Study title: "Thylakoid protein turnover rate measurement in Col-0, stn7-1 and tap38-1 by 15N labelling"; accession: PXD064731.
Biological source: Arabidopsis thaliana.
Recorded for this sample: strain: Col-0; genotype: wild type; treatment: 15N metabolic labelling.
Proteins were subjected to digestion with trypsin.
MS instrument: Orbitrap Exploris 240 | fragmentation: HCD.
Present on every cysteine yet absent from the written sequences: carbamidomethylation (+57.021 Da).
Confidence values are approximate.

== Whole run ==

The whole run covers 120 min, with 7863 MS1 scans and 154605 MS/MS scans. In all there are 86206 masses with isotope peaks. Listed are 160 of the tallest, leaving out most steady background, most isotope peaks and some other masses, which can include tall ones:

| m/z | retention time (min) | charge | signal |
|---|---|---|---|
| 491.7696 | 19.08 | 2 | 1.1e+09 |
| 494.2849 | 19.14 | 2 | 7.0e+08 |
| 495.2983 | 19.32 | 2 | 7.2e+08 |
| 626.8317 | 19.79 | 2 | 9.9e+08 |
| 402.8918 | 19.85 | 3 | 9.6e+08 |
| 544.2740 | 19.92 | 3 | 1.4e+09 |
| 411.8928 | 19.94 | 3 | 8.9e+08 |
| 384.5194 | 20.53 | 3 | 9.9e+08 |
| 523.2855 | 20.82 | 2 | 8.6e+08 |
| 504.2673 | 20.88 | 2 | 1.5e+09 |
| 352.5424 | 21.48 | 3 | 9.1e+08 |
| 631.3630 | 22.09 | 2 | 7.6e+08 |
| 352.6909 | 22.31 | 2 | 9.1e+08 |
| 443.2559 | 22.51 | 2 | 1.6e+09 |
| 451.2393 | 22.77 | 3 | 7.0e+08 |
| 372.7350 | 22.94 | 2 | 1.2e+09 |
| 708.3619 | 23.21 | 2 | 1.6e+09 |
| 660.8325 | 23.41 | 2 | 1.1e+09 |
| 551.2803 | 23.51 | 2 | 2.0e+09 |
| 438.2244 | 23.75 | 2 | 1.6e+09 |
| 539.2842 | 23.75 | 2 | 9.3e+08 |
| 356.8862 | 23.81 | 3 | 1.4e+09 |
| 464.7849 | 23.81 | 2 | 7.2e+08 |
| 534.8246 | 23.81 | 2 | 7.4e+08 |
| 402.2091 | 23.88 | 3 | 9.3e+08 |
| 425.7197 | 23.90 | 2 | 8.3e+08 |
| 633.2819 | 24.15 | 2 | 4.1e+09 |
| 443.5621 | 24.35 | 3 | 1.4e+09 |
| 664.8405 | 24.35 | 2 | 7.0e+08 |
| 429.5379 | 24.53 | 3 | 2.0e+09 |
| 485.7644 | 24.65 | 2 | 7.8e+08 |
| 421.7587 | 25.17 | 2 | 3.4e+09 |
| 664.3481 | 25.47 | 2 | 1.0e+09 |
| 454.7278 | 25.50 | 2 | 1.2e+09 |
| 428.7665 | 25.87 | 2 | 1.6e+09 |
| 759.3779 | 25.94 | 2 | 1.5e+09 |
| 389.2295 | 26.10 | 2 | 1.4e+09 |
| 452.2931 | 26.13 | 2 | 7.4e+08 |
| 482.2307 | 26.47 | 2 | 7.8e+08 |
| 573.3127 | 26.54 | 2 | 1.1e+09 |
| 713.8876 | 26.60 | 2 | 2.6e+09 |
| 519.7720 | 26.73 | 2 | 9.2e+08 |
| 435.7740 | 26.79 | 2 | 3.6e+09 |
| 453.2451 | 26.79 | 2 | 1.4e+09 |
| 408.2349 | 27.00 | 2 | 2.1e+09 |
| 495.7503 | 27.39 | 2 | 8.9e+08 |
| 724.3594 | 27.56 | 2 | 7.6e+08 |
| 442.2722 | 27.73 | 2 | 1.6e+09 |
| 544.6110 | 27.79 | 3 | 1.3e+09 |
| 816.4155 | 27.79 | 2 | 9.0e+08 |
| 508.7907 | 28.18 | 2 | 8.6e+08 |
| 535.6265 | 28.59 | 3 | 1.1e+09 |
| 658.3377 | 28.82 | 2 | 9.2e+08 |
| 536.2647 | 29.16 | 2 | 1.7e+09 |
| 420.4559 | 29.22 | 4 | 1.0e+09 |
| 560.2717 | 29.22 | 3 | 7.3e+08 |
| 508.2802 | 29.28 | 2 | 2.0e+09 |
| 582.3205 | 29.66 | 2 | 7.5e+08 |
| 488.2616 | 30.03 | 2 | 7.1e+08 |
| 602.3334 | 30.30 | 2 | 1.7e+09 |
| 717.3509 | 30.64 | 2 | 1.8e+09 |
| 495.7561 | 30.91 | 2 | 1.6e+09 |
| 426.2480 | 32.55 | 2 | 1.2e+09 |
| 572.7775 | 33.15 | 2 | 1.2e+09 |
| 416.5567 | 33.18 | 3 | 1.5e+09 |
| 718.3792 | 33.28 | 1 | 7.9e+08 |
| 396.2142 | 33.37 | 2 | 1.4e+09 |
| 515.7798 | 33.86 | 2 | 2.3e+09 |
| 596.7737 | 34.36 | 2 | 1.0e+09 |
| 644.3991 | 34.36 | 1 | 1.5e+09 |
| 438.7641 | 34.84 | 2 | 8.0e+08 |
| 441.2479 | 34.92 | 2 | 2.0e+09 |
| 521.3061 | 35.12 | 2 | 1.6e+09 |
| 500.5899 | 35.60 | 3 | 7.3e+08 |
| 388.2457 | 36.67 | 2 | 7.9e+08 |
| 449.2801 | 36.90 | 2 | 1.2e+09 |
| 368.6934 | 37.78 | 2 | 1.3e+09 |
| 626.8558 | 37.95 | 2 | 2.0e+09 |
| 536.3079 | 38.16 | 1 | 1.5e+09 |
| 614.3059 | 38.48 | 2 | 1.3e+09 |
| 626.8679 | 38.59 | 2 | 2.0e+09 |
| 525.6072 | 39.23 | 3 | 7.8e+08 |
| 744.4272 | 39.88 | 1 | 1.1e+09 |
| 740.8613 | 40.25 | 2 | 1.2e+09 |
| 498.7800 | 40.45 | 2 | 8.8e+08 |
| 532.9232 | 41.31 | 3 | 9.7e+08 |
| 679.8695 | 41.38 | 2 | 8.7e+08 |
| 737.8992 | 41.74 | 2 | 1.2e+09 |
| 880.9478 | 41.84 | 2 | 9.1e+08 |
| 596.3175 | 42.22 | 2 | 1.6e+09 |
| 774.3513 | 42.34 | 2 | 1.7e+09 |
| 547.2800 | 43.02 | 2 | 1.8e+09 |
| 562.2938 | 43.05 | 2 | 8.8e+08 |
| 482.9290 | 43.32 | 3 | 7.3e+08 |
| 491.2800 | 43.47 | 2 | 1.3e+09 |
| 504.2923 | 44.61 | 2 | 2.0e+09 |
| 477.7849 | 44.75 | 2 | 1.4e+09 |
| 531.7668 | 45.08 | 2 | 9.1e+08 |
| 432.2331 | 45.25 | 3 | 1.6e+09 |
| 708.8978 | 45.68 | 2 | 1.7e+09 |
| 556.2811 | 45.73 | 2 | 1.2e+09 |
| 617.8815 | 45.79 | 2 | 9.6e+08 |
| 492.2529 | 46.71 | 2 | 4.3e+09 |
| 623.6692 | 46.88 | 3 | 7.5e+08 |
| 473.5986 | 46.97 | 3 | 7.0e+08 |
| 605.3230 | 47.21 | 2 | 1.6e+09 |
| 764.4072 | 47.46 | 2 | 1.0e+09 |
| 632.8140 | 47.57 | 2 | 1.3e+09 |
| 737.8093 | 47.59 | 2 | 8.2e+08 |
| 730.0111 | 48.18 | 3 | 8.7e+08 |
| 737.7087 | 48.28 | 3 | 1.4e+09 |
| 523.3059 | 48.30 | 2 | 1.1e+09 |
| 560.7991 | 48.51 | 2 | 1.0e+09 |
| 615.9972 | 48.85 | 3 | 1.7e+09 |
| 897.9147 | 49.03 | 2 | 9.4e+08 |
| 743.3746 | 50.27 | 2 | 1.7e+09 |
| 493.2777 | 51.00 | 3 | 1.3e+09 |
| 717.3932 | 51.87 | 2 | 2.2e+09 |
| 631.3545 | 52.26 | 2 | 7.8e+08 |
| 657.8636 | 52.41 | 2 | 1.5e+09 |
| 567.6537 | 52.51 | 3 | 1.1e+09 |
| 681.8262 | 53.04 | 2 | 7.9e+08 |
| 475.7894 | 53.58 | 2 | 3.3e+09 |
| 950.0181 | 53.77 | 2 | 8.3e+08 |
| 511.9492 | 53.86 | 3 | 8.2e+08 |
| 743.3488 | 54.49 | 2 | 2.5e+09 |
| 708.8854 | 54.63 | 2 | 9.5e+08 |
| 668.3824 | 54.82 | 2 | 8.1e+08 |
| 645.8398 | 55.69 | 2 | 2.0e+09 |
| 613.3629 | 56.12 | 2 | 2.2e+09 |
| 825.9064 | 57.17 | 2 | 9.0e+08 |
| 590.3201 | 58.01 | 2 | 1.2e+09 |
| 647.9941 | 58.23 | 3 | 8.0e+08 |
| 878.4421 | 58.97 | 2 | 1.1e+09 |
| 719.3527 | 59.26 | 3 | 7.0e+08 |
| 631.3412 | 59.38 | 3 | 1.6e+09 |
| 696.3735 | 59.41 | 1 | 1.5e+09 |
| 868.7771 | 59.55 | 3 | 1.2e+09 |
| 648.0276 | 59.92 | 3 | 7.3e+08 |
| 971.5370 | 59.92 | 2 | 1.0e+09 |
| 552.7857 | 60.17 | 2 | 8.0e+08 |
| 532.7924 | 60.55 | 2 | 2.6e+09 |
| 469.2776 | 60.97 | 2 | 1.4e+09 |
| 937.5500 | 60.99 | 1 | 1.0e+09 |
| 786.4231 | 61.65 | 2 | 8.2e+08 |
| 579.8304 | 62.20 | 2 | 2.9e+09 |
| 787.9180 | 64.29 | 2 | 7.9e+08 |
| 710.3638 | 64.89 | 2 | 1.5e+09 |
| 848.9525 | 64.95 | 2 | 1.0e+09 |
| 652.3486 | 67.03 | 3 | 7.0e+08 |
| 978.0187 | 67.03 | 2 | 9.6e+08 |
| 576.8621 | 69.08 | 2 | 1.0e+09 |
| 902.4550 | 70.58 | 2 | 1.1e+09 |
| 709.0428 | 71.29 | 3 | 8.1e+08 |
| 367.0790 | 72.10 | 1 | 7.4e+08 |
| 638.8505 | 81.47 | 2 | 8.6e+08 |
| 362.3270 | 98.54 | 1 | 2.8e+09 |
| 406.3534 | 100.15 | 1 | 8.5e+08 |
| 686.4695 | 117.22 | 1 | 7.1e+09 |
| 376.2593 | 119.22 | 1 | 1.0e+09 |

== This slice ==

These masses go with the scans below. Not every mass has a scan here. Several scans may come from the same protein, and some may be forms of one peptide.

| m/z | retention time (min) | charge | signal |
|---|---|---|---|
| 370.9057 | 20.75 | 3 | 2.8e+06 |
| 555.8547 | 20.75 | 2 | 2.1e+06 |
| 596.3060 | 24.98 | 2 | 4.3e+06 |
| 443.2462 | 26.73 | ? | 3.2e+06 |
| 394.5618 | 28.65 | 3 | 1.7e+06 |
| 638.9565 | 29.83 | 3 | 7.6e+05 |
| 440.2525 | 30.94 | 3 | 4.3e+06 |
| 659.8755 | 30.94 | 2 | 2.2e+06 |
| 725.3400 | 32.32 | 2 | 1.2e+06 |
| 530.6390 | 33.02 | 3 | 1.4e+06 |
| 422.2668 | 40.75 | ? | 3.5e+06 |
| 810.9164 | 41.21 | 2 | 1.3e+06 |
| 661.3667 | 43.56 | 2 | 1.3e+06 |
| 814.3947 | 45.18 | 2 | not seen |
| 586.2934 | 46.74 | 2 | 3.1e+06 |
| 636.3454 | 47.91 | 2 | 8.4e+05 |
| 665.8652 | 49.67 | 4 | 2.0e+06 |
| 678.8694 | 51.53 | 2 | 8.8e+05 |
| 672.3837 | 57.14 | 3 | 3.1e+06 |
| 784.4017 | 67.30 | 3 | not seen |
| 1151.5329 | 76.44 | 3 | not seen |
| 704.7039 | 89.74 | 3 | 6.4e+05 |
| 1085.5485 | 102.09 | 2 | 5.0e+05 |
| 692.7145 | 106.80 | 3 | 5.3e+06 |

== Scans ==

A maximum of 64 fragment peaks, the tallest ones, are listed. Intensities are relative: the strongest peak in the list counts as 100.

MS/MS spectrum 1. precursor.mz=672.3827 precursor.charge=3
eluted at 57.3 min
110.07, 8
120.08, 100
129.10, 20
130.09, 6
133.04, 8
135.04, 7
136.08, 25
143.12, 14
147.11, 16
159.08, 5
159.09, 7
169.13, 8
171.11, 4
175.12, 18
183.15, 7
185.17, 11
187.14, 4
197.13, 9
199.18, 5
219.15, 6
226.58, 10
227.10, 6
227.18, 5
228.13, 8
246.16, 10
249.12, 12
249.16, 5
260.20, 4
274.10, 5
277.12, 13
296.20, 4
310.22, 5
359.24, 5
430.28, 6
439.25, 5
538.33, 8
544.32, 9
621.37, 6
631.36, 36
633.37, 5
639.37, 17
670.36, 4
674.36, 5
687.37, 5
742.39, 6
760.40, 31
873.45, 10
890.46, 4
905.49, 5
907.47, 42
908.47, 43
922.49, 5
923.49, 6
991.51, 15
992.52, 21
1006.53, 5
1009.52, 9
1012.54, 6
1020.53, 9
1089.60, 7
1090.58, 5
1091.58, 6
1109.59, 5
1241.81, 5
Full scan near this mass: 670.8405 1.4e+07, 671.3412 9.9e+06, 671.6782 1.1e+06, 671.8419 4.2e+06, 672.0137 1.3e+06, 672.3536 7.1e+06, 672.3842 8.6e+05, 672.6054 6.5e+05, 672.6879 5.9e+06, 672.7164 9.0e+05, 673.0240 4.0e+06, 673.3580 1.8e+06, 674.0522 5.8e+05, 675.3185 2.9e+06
Proposed peptides:
* VLAPYSAEDAR(+0.98)GLLKAAIR (0.20)
* VLAPYSAEDARGLLKAAIR as its M+1 isotope (0.10)
Source protein: Pyruvate dehydrogenase E1 component subunit beta-1, mitochondrial (PDH2, Q38799), if the peptide is right
Explained peaks (best match):
175.12: y1
359.24: y3
430.28: y4
544.32: b5
631.36: b6
185.17: a2
136.08: imm Y

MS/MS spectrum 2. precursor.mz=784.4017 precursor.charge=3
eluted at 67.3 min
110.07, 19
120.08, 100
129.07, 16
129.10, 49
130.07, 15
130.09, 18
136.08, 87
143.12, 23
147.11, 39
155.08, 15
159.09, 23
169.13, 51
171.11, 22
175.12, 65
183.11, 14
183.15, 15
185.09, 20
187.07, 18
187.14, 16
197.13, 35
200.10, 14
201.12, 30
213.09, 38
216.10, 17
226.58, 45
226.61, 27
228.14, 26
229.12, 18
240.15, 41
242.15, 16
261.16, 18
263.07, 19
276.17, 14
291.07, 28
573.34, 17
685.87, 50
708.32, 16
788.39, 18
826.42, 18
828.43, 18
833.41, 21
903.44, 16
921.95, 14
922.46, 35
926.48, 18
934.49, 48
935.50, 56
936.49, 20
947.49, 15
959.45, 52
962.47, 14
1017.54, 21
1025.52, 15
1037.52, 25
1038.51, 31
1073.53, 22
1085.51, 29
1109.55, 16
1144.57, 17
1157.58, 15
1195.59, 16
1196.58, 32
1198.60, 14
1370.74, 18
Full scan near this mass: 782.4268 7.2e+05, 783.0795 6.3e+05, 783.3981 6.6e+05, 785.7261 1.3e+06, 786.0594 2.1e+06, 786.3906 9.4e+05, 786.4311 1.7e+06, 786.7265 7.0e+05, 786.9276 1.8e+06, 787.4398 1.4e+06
Proposed peptides:
* MGRPVAVDAGAQLYTILEMCR (0.90)
Source protein: Phragmoplastin DRP1E (DRP1E, Q9FNX5)
Explained peaks:
175.12: y1
708.32: y5
922.46: y7
1085.51: y8
1198.60: y9
826.42: b8
1025.52: b11
934.49: b18-H2O 2+
200.10: internal AGA
136.08: imm Y

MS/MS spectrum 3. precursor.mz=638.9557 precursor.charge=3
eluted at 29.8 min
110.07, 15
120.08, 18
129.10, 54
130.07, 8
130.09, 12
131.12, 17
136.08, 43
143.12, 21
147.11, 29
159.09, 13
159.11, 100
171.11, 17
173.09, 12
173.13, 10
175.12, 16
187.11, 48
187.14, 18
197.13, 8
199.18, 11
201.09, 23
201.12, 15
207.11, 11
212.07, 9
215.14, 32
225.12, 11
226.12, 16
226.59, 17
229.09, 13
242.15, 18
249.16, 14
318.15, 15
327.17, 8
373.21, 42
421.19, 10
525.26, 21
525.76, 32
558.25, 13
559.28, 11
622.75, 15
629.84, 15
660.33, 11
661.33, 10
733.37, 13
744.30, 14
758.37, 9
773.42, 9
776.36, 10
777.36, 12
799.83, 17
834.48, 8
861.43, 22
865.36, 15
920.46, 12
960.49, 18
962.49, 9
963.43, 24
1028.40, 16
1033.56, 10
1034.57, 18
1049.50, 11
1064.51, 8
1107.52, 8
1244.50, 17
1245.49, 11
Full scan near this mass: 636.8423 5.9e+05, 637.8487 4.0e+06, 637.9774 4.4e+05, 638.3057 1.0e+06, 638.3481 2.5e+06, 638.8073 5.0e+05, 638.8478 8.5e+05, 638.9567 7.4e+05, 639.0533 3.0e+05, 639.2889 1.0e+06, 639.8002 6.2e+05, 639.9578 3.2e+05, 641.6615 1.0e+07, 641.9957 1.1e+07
Proposed peptides:
* SVLQGSVSEYCFHNCK (0.99)
Source protein: hypothetical protein (At2g21620, A0A178VRN2)
Explained peaks:
147.11: y1
421.19: y3
558.25: y4
865.36: y6
1028.40: y7
1244.50: y9
622.75: y9 2+
744.30: y12 2+
187.11: b2
129.10: y1-H2O
130.09: y1-NH3
799.83: y13-NH3 2+
159.11: a2
110.07: imm H
120.08: imm F
136.08: imm Y
Another precursor seems to contribute: NNEM(+15.99)LTWPEK [z=2] - b2 229.09, y3 373.21, y5 660.33, y6 773.42, y7 920.46, y8 1049.50

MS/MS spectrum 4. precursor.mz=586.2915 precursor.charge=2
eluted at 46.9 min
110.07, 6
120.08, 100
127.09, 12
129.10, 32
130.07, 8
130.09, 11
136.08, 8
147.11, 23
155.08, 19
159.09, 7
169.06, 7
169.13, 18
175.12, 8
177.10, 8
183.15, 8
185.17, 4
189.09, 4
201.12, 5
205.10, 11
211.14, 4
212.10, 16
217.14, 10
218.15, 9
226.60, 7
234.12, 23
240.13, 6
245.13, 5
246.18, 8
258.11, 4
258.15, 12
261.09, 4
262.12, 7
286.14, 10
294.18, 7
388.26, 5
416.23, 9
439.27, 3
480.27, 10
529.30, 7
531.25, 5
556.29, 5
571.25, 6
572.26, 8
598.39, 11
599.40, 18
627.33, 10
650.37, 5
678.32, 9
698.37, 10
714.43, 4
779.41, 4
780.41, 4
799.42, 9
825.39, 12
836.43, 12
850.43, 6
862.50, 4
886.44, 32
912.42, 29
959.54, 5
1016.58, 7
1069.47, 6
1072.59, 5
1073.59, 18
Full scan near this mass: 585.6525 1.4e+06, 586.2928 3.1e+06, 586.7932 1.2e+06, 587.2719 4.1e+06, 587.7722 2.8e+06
Proposed peptides:
* (+42.01)-SGVSTAAYFAR (0.99)
Source protein: NADH dehydrogenase [ubiquinone] 1 beta subcomplex subunit 9 (CIB22, Q945M1)
Explained peaks:
175.12: y1
556.29: y4
627.33: y5
698.37: y6
799.42: y7
886.44: y8
286.14: b3
169.06: b2-H2O
258.15: a3
120.08: imm F
136.08: imm Y
Another precursor seems to contribute: NFSFFDSGPR [z=2] - b2 262.12, y4 416.23, y5 531.25, y6 678.32, y7 825.39, y8 912.42

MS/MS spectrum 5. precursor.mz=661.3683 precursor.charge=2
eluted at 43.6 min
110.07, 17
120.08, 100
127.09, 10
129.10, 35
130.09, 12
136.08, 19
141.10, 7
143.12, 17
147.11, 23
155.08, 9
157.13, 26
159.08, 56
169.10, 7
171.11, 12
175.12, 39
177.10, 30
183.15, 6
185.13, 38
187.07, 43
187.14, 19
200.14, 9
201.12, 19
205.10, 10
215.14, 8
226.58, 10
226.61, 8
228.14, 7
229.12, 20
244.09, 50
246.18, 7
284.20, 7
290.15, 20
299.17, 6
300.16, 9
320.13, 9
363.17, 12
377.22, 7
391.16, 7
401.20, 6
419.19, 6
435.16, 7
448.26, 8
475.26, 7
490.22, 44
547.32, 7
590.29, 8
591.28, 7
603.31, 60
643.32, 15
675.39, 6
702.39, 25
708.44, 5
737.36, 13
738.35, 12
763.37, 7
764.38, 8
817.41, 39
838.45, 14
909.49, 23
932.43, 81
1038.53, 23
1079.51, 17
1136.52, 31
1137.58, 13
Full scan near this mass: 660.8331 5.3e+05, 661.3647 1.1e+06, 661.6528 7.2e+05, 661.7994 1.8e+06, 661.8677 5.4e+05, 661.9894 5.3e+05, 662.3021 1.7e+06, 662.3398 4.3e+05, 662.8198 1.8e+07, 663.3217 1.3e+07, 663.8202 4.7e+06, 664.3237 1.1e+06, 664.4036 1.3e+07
Proposed peptides:
* LAVEAYQVAMVK (0.99)
Source protein: hypothetical protein (At2g21620, A0A178VRN2)
Explained peaks:
147.11: y1
246.18: y2
377.22: y3
448.26: y4
547.32: y5
675.39: y6
838.45: y7
909.49: y8
1038.53: y9
185.13: b2
284.20: b3
129.10: y1-H2O
130.09: y1-NH3
157.13: a2
136.08: imm Y
Another precursor seems to contribute: DAGFDDVIAEDR [z=2] - y1 175.12, b2 187.07, b3 244.09, y2 290.15, b4 391.16, y3 419.19, y4 490.22, y5 603.31, y7 817.41, y8 932.43, y9 1079.51, y10 1136.52

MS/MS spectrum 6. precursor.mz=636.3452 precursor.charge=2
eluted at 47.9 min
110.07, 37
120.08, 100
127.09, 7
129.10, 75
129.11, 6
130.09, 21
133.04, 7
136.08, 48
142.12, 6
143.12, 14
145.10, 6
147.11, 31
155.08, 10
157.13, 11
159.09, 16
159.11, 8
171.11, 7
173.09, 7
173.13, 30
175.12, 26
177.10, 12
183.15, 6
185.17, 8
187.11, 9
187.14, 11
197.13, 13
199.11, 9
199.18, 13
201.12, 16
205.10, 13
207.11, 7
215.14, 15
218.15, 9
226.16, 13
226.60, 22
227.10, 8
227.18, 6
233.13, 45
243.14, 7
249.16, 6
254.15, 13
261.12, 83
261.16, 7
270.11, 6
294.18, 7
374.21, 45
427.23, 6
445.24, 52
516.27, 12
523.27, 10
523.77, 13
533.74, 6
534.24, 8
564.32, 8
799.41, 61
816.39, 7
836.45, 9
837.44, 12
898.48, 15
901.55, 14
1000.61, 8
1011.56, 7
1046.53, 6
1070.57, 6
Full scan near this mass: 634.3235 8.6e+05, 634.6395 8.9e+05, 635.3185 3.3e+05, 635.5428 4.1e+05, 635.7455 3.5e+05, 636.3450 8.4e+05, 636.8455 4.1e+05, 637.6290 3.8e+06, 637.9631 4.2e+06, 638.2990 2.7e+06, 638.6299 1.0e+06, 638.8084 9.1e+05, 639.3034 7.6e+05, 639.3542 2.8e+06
Proposed peptides:
* PYIVPWAPGGSK (0.99)
Source protein: NADH dehydrogenase [ubiquinone] 1 beta subcomplex subunit 9 (CIB22, Q945M1)
Explained peaks:
147.11: y1
445.24: y5
516.27: y6
799.41: y8
898.48: y9
1011.56: y10
261.12: b2
374.21: b3
129.10: y1-H2O
130.09: y1-NH3
427.23: y5-H2O
233.13: a2
136.08: imm Y
159.09: imm W

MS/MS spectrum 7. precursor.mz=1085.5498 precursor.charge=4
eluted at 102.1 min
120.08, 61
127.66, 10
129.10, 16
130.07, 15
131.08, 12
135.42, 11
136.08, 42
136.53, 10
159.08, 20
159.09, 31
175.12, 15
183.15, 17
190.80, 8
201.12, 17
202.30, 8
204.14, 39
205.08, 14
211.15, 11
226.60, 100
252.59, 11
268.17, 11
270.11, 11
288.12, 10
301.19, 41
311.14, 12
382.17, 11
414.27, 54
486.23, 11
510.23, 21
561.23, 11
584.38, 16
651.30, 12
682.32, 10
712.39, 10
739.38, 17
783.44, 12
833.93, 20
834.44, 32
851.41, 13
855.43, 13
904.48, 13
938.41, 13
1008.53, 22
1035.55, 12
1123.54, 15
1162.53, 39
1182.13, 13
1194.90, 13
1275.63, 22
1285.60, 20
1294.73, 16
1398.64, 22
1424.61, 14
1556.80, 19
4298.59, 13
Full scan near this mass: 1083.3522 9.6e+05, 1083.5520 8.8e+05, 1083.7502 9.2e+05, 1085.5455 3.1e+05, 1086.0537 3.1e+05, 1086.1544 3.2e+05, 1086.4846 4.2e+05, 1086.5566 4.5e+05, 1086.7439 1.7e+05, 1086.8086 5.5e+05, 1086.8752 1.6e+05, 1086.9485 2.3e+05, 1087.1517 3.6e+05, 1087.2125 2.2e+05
Proposed peptides:
* AAIRDPDPVVFLENELLYGESFPISEEALDSSFCLPIGK as its M+1 isotope (0.60)
Source protein: Pyruvate dehydrogenase E1 component subunit beta-1, mitochondrial (PDH2, Q38799), if the peptide is right
Explained peaks:
204.14: y2
414.27: y4
1008.53: y9
1123.54: y10
739.38: b7
1294.73: b12
712.39: b13 2+
833.93: b15 2+
129.10: y1-H2O
904.48: y8-NH3
268.17: internal PIG
120.08: imm F
136.08: imm Y
834.44: b15 2+ isotope

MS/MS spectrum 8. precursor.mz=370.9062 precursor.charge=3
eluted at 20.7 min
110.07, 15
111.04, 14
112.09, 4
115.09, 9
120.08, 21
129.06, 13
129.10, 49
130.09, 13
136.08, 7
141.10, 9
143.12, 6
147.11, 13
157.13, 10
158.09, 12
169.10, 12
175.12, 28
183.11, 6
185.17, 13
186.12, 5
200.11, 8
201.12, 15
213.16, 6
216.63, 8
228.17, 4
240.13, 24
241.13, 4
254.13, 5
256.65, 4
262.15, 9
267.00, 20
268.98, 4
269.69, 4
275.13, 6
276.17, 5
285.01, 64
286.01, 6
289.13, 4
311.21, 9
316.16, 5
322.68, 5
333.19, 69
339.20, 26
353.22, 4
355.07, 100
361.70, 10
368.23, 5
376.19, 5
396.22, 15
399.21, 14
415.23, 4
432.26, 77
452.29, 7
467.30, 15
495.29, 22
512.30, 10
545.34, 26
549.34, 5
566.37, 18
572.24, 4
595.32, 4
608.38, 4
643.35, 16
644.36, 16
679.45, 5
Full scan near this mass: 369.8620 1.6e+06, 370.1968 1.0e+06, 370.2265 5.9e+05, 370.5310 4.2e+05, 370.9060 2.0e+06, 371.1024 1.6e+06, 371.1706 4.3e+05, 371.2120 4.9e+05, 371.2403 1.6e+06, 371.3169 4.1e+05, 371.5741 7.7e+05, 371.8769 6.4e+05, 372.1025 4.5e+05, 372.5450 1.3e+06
Proposed peptides:
* VKPAAVIVGTR (0.98)
Source protein: hypothetical protein (At2g21620, A0A178VRN2)
Explained peaks:
175.12: y1
276.17: y2
333.19: y3
432.26: y4
216.63: y4 2+
545.34: y5
228.17: b2
467.30: b5
566.37: b6
679.45: b7
158.09: y1-NH3
316.16: y3-NH3
415.23: y4-NH3
549.34: b6-NH3
240.13: internal PAA
339.20: internal PAAV
368.23: internal KPAA
452.29: internal PAAVI
112.09: imm R-NH3

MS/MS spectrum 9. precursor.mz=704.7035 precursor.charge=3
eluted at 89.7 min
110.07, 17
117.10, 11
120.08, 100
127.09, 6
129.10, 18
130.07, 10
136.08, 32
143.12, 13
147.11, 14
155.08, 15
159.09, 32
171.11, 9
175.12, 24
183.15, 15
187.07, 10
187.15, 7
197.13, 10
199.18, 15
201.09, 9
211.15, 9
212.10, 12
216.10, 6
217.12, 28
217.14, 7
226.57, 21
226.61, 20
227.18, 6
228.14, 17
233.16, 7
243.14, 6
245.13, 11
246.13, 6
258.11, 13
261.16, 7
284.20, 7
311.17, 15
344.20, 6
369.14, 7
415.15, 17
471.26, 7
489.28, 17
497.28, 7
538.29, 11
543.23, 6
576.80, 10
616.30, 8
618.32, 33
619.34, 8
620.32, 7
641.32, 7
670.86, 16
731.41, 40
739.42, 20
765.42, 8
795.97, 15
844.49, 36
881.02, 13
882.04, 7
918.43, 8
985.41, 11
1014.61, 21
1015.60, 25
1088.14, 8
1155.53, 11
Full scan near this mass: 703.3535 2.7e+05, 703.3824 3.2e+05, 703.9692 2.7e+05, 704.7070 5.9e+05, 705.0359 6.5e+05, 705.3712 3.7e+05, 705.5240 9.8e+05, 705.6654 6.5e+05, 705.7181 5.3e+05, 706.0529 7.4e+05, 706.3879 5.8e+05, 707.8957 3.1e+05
Proposed peptides:
* EAGEAPSDDLLGILLESNLR (0.99)
Source protein: Cytochrome P450 72A15 (CYP72A15, Q9LUC5)
Explained peaks:
175.12: y1
489.28: y4
618.32: y5
731.41: y6
844.49: y7
1014.61: y9
201.09: b2
258.11: b3
985.41: b10
1155.53: b12
471.26: y4-H2O
369.14: b4-H2O
284.20: internal LLG
415.15: internal PSDD
641.32: internal PSDDLL

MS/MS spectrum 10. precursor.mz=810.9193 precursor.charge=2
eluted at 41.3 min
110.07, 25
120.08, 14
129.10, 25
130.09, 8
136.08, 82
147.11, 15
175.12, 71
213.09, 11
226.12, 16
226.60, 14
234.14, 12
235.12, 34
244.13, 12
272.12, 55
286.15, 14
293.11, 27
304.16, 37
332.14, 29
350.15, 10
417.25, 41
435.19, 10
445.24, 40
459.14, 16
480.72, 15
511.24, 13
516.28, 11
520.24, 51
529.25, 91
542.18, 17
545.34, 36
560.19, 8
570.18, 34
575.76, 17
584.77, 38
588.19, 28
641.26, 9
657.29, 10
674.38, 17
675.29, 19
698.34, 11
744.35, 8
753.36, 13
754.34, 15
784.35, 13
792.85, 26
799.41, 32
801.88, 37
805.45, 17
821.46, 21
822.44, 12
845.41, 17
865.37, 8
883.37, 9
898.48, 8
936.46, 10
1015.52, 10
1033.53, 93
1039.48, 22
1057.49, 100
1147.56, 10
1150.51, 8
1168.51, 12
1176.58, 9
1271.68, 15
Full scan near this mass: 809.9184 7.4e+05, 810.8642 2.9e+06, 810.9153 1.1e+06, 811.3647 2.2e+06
Compared with scan 6, this peptide measures about 349.15 Da heavier. The peaks in common include scan 6's y1, y5, y6, y8 and y9.
Proposed peptides:
* HPDPYIVPWAPGGSK (0.99)
Source protein: NADH dehydrogenase [ubiquinone] 1 beta subcomplex subunit 9 (CIB22, Q945M1)
Explained peaks:
147.11: y1
445.24: y5
516.28: y6
799.41: y8
898.48: y9
1271.68: y12
235.12: b2
350.15: b3
1176.58: b10
129.10: y1-H2O
130.09: y1-NH3
332.14: b3-H2O
226.12: internal APG
110.07: imm H
136.08: imm Y

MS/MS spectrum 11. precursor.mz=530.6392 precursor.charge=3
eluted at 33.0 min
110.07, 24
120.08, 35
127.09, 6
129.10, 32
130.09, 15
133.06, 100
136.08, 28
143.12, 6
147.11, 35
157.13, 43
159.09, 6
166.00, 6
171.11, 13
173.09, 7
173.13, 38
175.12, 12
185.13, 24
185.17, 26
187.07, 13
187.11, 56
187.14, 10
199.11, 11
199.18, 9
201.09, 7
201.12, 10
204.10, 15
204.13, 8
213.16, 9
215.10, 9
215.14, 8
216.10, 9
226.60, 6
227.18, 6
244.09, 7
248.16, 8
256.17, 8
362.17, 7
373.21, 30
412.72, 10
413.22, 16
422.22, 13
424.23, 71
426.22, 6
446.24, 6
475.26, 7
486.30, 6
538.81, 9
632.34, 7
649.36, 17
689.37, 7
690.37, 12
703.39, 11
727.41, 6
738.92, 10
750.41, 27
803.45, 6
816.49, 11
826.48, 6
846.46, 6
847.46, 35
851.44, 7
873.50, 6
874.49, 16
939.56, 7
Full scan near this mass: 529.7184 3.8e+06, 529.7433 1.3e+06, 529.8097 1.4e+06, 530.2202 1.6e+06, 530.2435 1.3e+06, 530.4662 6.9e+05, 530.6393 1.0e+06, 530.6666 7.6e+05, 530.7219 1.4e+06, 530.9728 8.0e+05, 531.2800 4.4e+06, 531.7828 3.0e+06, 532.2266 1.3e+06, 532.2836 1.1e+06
Proposed peptides:
* LADTLHLVHAVSSVK (0.99)
Source protein: hypothetical protein (At2g21620, A0A178VRN2)
Explained peaks:
147.11: y1
727.41: y7
826.48: y8
939.56: y9
538.81: y10 2+
703.39: y13 2+
738.92: y14 2+
185.13: b2
129.10: y1-H2O
130.09: y1-NH3
157.13: a2
110.07: imm H
Another precursor seems to contribute: DVPTYLPEK [z=2] - b2 215.10, y3 373.21, y4 486.30, y5 649.36, y6 750.41, y7 847.46

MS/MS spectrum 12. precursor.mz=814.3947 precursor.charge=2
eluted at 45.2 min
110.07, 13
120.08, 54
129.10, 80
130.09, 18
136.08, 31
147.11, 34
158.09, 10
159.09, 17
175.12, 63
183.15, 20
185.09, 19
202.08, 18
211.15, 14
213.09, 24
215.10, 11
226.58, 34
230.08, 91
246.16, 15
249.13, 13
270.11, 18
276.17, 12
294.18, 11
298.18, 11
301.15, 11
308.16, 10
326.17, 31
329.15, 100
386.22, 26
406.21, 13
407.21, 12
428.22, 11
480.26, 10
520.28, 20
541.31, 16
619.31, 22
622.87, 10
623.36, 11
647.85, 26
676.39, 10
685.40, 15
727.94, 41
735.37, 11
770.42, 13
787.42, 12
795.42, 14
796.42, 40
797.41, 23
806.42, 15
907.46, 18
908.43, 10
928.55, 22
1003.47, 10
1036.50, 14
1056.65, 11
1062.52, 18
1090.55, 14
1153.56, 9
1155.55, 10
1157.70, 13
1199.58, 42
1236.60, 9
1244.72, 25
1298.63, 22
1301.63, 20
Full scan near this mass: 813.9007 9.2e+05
Proposed peptides:
* NDVVYETSQALMEK as its M+1 isotope (0.99)
Source protein: hypothetical protein (At2g21620, A0A178VRN2)
Explained peaks:
147.11: y1
520.28: y4
806.42: y7
907.46: y8
1036.50: y9
1298.63: y11
230.08: b2
329.15: b3
428.22: b4
129.10: y1-H2O
130.09: y1-NH3
202.08: a2
301.15: a3
136.08: imm Y

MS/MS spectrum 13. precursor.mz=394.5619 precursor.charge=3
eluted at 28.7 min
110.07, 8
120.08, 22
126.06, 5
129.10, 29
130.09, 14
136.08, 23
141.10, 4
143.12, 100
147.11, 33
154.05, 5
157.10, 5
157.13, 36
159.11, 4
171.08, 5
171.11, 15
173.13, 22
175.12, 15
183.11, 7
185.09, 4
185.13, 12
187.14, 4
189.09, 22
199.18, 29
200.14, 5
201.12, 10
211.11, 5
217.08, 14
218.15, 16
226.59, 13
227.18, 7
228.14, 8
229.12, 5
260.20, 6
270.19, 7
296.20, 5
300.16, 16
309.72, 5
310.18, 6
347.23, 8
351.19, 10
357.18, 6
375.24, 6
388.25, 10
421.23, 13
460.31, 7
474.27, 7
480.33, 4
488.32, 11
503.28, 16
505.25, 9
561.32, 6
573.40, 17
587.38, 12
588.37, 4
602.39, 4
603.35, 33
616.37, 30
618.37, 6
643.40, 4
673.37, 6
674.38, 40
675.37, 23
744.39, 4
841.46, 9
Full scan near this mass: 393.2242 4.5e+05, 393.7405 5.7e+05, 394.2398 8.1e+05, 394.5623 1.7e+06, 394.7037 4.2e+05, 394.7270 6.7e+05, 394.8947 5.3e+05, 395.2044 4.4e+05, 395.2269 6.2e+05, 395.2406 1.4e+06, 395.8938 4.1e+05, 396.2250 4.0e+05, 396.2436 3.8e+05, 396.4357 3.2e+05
Proposed peptides:
* IINPAFHIEK (0.75)
* IINPAFHLEK (0.25)
Source protein: Cytochrome P450 72A15 (CYP72A15, Q9LUC5) (or a close relative)
Explained peaks (best match):
147.11: y1
673.37: y5
841.46: y7
421.23: y7 2+
227.18: b2
129.10: y1-H2O
130.09: y1-NH3
199.18: a2
110.07: imm H
120.08: imm F

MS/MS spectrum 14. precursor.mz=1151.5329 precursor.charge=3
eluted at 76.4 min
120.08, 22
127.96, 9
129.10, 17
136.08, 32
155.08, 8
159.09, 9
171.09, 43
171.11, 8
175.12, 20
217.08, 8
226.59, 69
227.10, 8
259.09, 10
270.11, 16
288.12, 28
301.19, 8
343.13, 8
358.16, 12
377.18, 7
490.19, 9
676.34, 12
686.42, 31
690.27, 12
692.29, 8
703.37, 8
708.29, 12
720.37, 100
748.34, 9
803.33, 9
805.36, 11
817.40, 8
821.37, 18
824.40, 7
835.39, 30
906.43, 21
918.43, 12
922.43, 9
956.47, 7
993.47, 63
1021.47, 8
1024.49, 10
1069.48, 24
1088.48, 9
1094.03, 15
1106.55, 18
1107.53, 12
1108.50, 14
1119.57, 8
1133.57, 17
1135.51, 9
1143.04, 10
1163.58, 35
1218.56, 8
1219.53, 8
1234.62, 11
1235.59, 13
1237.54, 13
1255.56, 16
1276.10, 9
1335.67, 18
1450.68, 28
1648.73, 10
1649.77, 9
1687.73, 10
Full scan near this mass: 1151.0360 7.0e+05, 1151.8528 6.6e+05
Proposed peptides: unidentified

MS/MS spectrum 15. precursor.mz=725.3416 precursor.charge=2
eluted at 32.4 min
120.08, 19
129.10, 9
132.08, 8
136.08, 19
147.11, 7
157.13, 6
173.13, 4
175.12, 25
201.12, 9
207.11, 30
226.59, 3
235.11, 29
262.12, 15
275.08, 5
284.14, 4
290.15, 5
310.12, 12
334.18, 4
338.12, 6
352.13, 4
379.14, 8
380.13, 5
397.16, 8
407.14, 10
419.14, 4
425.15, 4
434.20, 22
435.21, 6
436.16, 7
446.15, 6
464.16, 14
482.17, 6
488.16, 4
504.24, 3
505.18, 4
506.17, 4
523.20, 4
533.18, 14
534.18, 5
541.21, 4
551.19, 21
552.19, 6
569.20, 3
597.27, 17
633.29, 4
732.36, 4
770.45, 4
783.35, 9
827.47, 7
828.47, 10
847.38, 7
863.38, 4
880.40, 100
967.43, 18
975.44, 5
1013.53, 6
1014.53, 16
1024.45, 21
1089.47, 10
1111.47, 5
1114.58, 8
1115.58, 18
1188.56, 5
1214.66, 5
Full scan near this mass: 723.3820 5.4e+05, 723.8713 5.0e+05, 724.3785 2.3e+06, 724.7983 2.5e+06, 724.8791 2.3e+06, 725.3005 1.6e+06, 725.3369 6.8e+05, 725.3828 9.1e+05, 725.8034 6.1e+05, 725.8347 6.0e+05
Proposed peptides:
* FNVNQDVEDVDR (0.90)
Source protein: NADH dehydrogenase [ubiquinone] 1 beta subcomplex subunit 9 (CIB22, Q945M1)
Explained peaks:
175.12: y1
290.15: y2
504.24: y4
633.29: y5
732.36: y6
847.38: y7
975.44: y8
1089.47: y9
1188.56: y10
262.12: b2
120.08: imm F

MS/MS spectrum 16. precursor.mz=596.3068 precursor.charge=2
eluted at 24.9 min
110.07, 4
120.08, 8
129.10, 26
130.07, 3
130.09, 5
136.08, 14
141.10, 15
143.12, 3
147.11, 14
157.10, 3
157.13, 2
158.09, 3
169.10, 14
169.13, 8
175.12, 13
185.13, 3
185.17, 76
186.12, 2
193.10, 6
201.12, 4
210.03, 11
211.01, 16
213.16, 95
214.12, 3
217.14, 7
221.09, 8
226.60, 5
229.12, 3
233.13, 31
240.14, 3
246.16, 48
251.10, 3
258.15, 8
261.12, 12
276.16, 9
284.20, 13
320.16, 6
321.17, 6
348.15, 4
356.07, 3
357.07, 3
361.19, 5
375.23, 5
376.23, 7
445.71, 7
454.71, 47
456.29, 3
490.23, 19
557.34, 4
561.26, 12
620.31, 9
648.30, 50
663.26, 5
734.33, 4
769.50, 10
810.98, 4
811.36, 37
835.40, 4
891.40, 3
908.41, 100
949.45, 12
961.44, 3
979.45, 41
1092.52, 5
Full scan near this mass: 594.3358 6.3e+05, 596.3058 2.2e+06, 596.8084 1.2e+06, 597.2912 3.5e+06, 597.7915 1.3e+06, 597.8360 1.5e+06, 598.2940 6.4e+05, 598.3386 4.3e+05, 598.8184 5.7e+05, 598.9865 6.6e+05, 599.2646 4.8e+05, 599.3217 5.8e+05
Proposed peptides:
* VLAPYSAEDAR (0.99)
Source protein: Pyruvate dehydrogenase E1 component subunit beta-1, mitochondrial (PDH2, Q38799)
Explained peaks:
175.12: y1
246.16: y2
361.19: y3
490.23: y4
561.26: y5
648.30: y6
811.36: y7
908.41: y8
454.71: y8 2+
979.45: y9
213.16: b2
284.20: b3
158.09: y1-NH3
445.71: y8-H2O 2+
961.44: y9-H2O
185.17: a2
141.10: internal AP-CO
157.13: internal LA-CO
169.10: internal AP
185.13: internal LA
233.13: internal PY-CO
251.10: internal YS
261.12: internal PY
348.15: internal PYS
136.08: imm Y

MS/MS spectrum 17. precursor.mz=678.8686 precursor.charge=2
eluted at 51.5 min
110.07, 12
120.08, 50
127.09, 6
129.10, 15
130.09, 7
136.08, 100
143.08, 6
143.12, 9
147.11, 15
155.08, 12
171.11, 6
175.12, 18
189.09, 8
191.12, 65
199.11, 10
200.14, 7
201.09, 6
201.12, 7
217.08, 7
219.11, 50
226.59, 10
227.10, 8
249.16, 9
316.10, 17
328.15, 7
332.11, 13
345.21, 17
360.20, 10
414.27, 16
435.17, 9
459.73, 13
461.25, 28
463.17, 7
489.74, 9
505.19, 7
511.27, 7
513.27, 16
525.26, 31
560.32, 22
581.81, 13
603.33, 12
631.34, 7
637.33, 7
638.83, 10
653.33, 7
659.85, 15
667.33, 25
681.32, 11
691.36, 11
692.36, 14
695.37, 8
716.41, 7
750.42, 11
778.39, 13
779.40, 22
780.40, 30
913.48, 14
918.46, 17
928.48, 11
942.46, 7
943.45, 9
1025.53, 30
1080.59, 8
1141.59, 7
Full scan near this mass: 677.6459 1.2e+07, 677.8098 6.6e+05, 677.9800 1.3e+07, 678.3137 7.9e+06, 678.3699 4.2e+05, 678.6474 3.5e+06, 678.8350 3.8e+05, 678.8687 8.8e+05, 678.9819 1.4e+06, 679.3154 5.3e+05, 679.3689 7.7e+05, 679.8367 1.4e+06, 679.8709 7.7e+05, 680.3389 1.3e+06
Proposed peptides:
* AFIPGYSYLPTK (0.90)
Source protein: Cytochrome P450 72A15 (CYP72A15, Q9LUC5) (or a close relative)
Explained peaks:
147.11: y1
345.21: y3
928.48: y8
1025.53: y9
513.27: y9 2+
219.11: b2
129.10: y1-H2O
130.09: y1-NH3
191.12: a2
120.08: imm F
136.08: imm Y
Another precursor seems to contribute: AFNPTQAEETYSMVTANR [z=3] - y1 175.12, y3 360.20, y4 461.25, y5 560.32, y6 691.36, y7 778.39

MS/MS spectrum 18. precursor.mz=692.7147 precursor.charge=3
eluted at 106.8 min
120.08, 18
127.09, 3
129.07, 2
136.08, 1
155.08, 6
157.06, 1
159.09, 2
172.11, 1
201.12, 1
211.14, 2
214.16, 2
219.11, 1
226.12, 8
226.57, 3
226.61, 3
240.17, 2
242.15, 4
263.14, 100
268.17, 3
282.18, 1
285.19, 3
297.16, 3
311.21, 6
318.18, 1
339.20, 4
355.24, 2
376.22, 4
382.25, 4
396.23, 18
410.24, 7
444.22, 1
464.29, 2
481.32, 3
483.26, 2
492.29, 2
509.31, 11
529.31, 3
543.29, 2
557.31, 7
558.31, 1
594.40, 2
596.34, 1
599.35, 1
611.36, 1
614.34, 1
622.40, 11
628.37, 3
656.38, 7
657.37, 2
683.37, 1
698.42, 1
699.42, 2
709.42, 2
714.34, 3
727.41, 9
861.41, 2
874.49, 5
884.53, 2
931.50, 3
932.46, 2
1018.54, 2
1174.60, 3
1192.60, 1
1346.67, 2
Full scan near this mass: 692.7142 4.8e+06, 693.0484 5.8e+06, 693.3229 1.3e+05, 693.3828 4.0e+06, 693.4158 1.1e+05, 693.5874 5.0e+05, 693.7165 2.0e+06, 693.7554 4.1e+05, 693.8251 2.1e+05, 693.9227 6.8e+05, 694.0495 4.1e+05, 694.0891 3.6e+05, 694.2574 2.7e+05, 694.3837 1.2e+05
Proposed peptides: no reliable match

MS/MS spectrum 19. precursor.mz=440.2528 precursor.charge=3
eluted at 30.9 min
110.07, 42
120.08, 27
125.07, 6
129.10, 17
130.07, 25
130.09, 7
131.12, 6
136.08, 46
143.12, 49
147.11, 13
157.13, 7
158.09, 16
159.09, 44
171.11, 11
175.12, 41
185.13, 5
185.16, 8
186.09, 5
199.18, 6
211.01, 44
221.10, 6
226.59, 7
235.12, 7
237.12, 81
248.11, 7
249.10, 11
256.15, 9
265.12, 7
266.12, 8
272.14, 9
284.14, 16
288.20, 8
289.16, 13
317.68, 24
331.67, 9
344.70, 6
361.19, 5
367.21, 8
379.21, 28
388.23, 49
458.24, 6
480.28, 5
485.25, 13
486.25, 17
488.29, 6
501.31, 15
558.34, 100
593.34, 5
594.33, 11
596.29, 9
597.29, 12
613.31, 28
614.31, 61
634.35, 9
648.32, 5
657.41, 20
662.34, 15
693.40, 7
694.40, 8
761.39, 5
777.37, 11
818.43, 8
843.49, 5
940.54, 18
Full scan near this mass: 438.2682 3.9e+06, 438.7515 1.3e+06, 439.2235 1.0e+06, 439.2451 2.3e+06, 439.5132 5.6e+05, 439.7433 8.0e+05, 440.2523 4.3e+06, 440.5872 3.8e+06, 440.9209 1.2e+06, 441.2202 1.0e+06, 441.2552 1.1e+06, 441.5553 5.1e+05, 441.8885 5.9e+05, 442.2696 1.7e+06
Proposed peptides:
* LQHPWVGIVNR (0.99)
Source protein: Phragmoplastin DRP1E (DRP1E, Q9FNX5) (or a close relative)
Explained peaks:
175.12: y1
289.16: y2
388.23: y3
501.31: y4
558.34: y5
657.41: y6
843.49: y7
940.54: y8
379.21: b3
662.34: b5
331.67: b5 2+
818.43: b7
158.09: y1-NH3
272.14: y2-NH3
634.35: a5
110.07: imm H
159.09: imm W

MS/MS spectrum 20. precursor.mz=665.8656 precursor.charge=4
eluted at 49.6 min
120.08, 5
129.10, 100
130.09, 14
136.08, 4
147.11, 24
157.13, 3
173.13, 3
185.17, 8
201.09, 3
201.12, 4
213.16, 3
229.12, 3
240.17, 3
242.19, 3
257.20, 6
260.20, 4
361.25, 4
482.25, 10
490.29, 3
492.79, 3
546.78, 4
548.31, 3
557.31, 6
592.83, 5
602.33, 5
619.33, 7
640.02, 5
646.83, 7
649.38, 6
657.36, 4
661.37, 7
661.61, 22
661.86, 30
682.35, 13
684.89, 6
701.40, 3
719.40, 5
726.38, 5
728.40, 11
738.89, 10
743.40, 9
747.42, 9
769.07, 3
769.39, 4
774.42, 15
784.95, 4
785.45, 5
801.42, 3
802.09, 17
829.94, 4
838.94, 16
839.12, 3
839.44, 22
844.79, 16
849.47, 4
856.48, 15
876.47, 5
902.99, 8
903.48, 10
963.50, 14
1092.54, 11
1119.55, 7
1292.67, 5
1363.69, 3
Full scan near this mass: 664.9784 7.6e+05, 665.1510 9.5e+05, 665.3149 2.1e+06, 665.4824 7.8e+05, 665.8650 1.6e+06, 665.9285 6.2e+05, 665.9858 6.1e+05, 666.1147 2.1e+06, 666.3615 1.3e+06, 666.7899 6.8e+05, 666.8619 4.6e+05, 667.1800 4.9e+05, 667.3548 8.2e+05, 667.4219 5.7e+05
Proposed peptides:
* SASVSPTIVAAVAMSSGQTKERLELK (0.35)
Explained peaks:
147.11: y1
260.20: y2
640.02: y18 3+
743.40: b8
129.10: y1-H2O
130.09: y1-NH3
242.19: y2-H2O
661.61: p-NH3 4+
661.86: p-NH3 4+ isotope

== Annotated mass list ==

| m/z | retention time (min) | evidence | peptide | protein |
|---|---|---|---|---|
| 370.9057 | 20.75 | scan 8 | VKPAAVIVGTR | hypothetical protein (A0A178VRN2) |
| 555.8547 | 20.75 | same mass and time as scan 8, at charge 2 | VKPAAVIVGTR | hypothetical protein (A0A178VRN2) |
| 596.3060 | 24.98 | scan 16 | VLAPYSAEDAR | PDH2 |
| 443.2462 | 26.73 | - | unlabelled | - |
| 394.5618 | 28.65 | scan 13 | IINPAFHIEK (I or L uncertain) | CYP72A15 (or a close relative) |
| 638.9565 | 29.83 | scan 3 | SVLQGSVSEYCFHNCK | hypothetical protein (A0A178VRN2) |
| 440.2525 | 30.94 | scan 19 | LQHPWVGIVNR | DRP1E (or a close relative) |
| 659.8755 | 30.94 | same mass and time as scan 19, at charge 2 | LQHPWVGIVNR | DRP1E (or a close relative) |
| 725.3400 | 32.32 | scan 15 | FNVNQDVEDVDR | CIB22 |
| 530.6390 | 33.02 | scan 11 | LADTLHLVHAVSSVK | hypothetical protein (A0A178VRN2) |
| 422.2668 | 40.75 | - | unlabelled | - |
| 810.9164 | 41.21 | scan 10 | HPDPYIVPWAPGGSK | CIB22 |
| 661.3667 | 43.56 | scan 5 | LAVEAYQVAMVK | hypothetical protein (A0A178VRN2) |
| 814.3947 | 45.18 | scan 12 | NDVVYETSQALMEK as its M+1 isotope | hypothetical protein (A0A178VRN2) |
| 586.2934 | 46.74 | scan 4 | (+42.01)-SGVSTAAYFAR | CIB22 |
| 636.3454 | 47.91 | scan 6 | PYIVPWAPGGSK | CIB22 |
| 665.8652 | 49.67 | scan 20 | SASVSPTIVAAVAMSSGQTKERLELK (only a guess) | - |
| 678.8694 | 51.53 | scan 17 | AFIPGYSYLPTK | CYP72A15 (or a close relative) |
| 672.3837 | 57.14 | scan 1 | VLAPYSAEDAR(+0.98)GLLKAAIR (only a guess) | PDH2, if the peptide is right |
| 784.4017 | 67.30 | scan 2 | MGRPVAVDAGAQLYTILEMCR | DRP1E |
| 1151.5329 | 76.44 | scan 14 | unlabelled | - |
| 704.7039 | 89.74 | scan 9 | EAGEAPSDDLLGILLESNLR | CYP72A15 |
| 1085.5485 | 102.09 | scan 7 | AAIRDPDPVVFLENELLYGESFPISEEALDSSFCLPIGK as its M+1 isotope (uncertain) | PDH2, if the peptide is right |
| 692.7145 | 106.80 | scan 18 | unlabelled | - |

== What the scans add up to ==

- Scans 2 and 19: 2 peptides of Phragmoplastin DRP1E (DRP1E, Q9FNX5). These scans cover residues 239-249 and 326-346 of its 624 residues. 1 of the peptides could also come from a close relative.
- Scans 3, 5, 8, 11 and 12: 5 peptides of hypothetical protein (At2g21620, A0A178VRN2). These scans cover residues 66-106, 127-137 and 144-159 of its 187 residues.
- Scans 4, 6, 10 and 15: 4 peptides of NADH dehydrogenase [ubiquinone] 1 beta subcomplex subunit 9 (CIB22, Q945M1). These scans cover residues 2-12, 52-63 and 80-94 of its 117 residues.
- Scans 9, 13 and 17: 3 peptides of Cytochrome P450 72A15 (CYP72A15, Q9LUC5). These scans cover residues 154-163, 242-253 and 281-300 of its 512 residues. 2 of the peptides could also come from a close relative.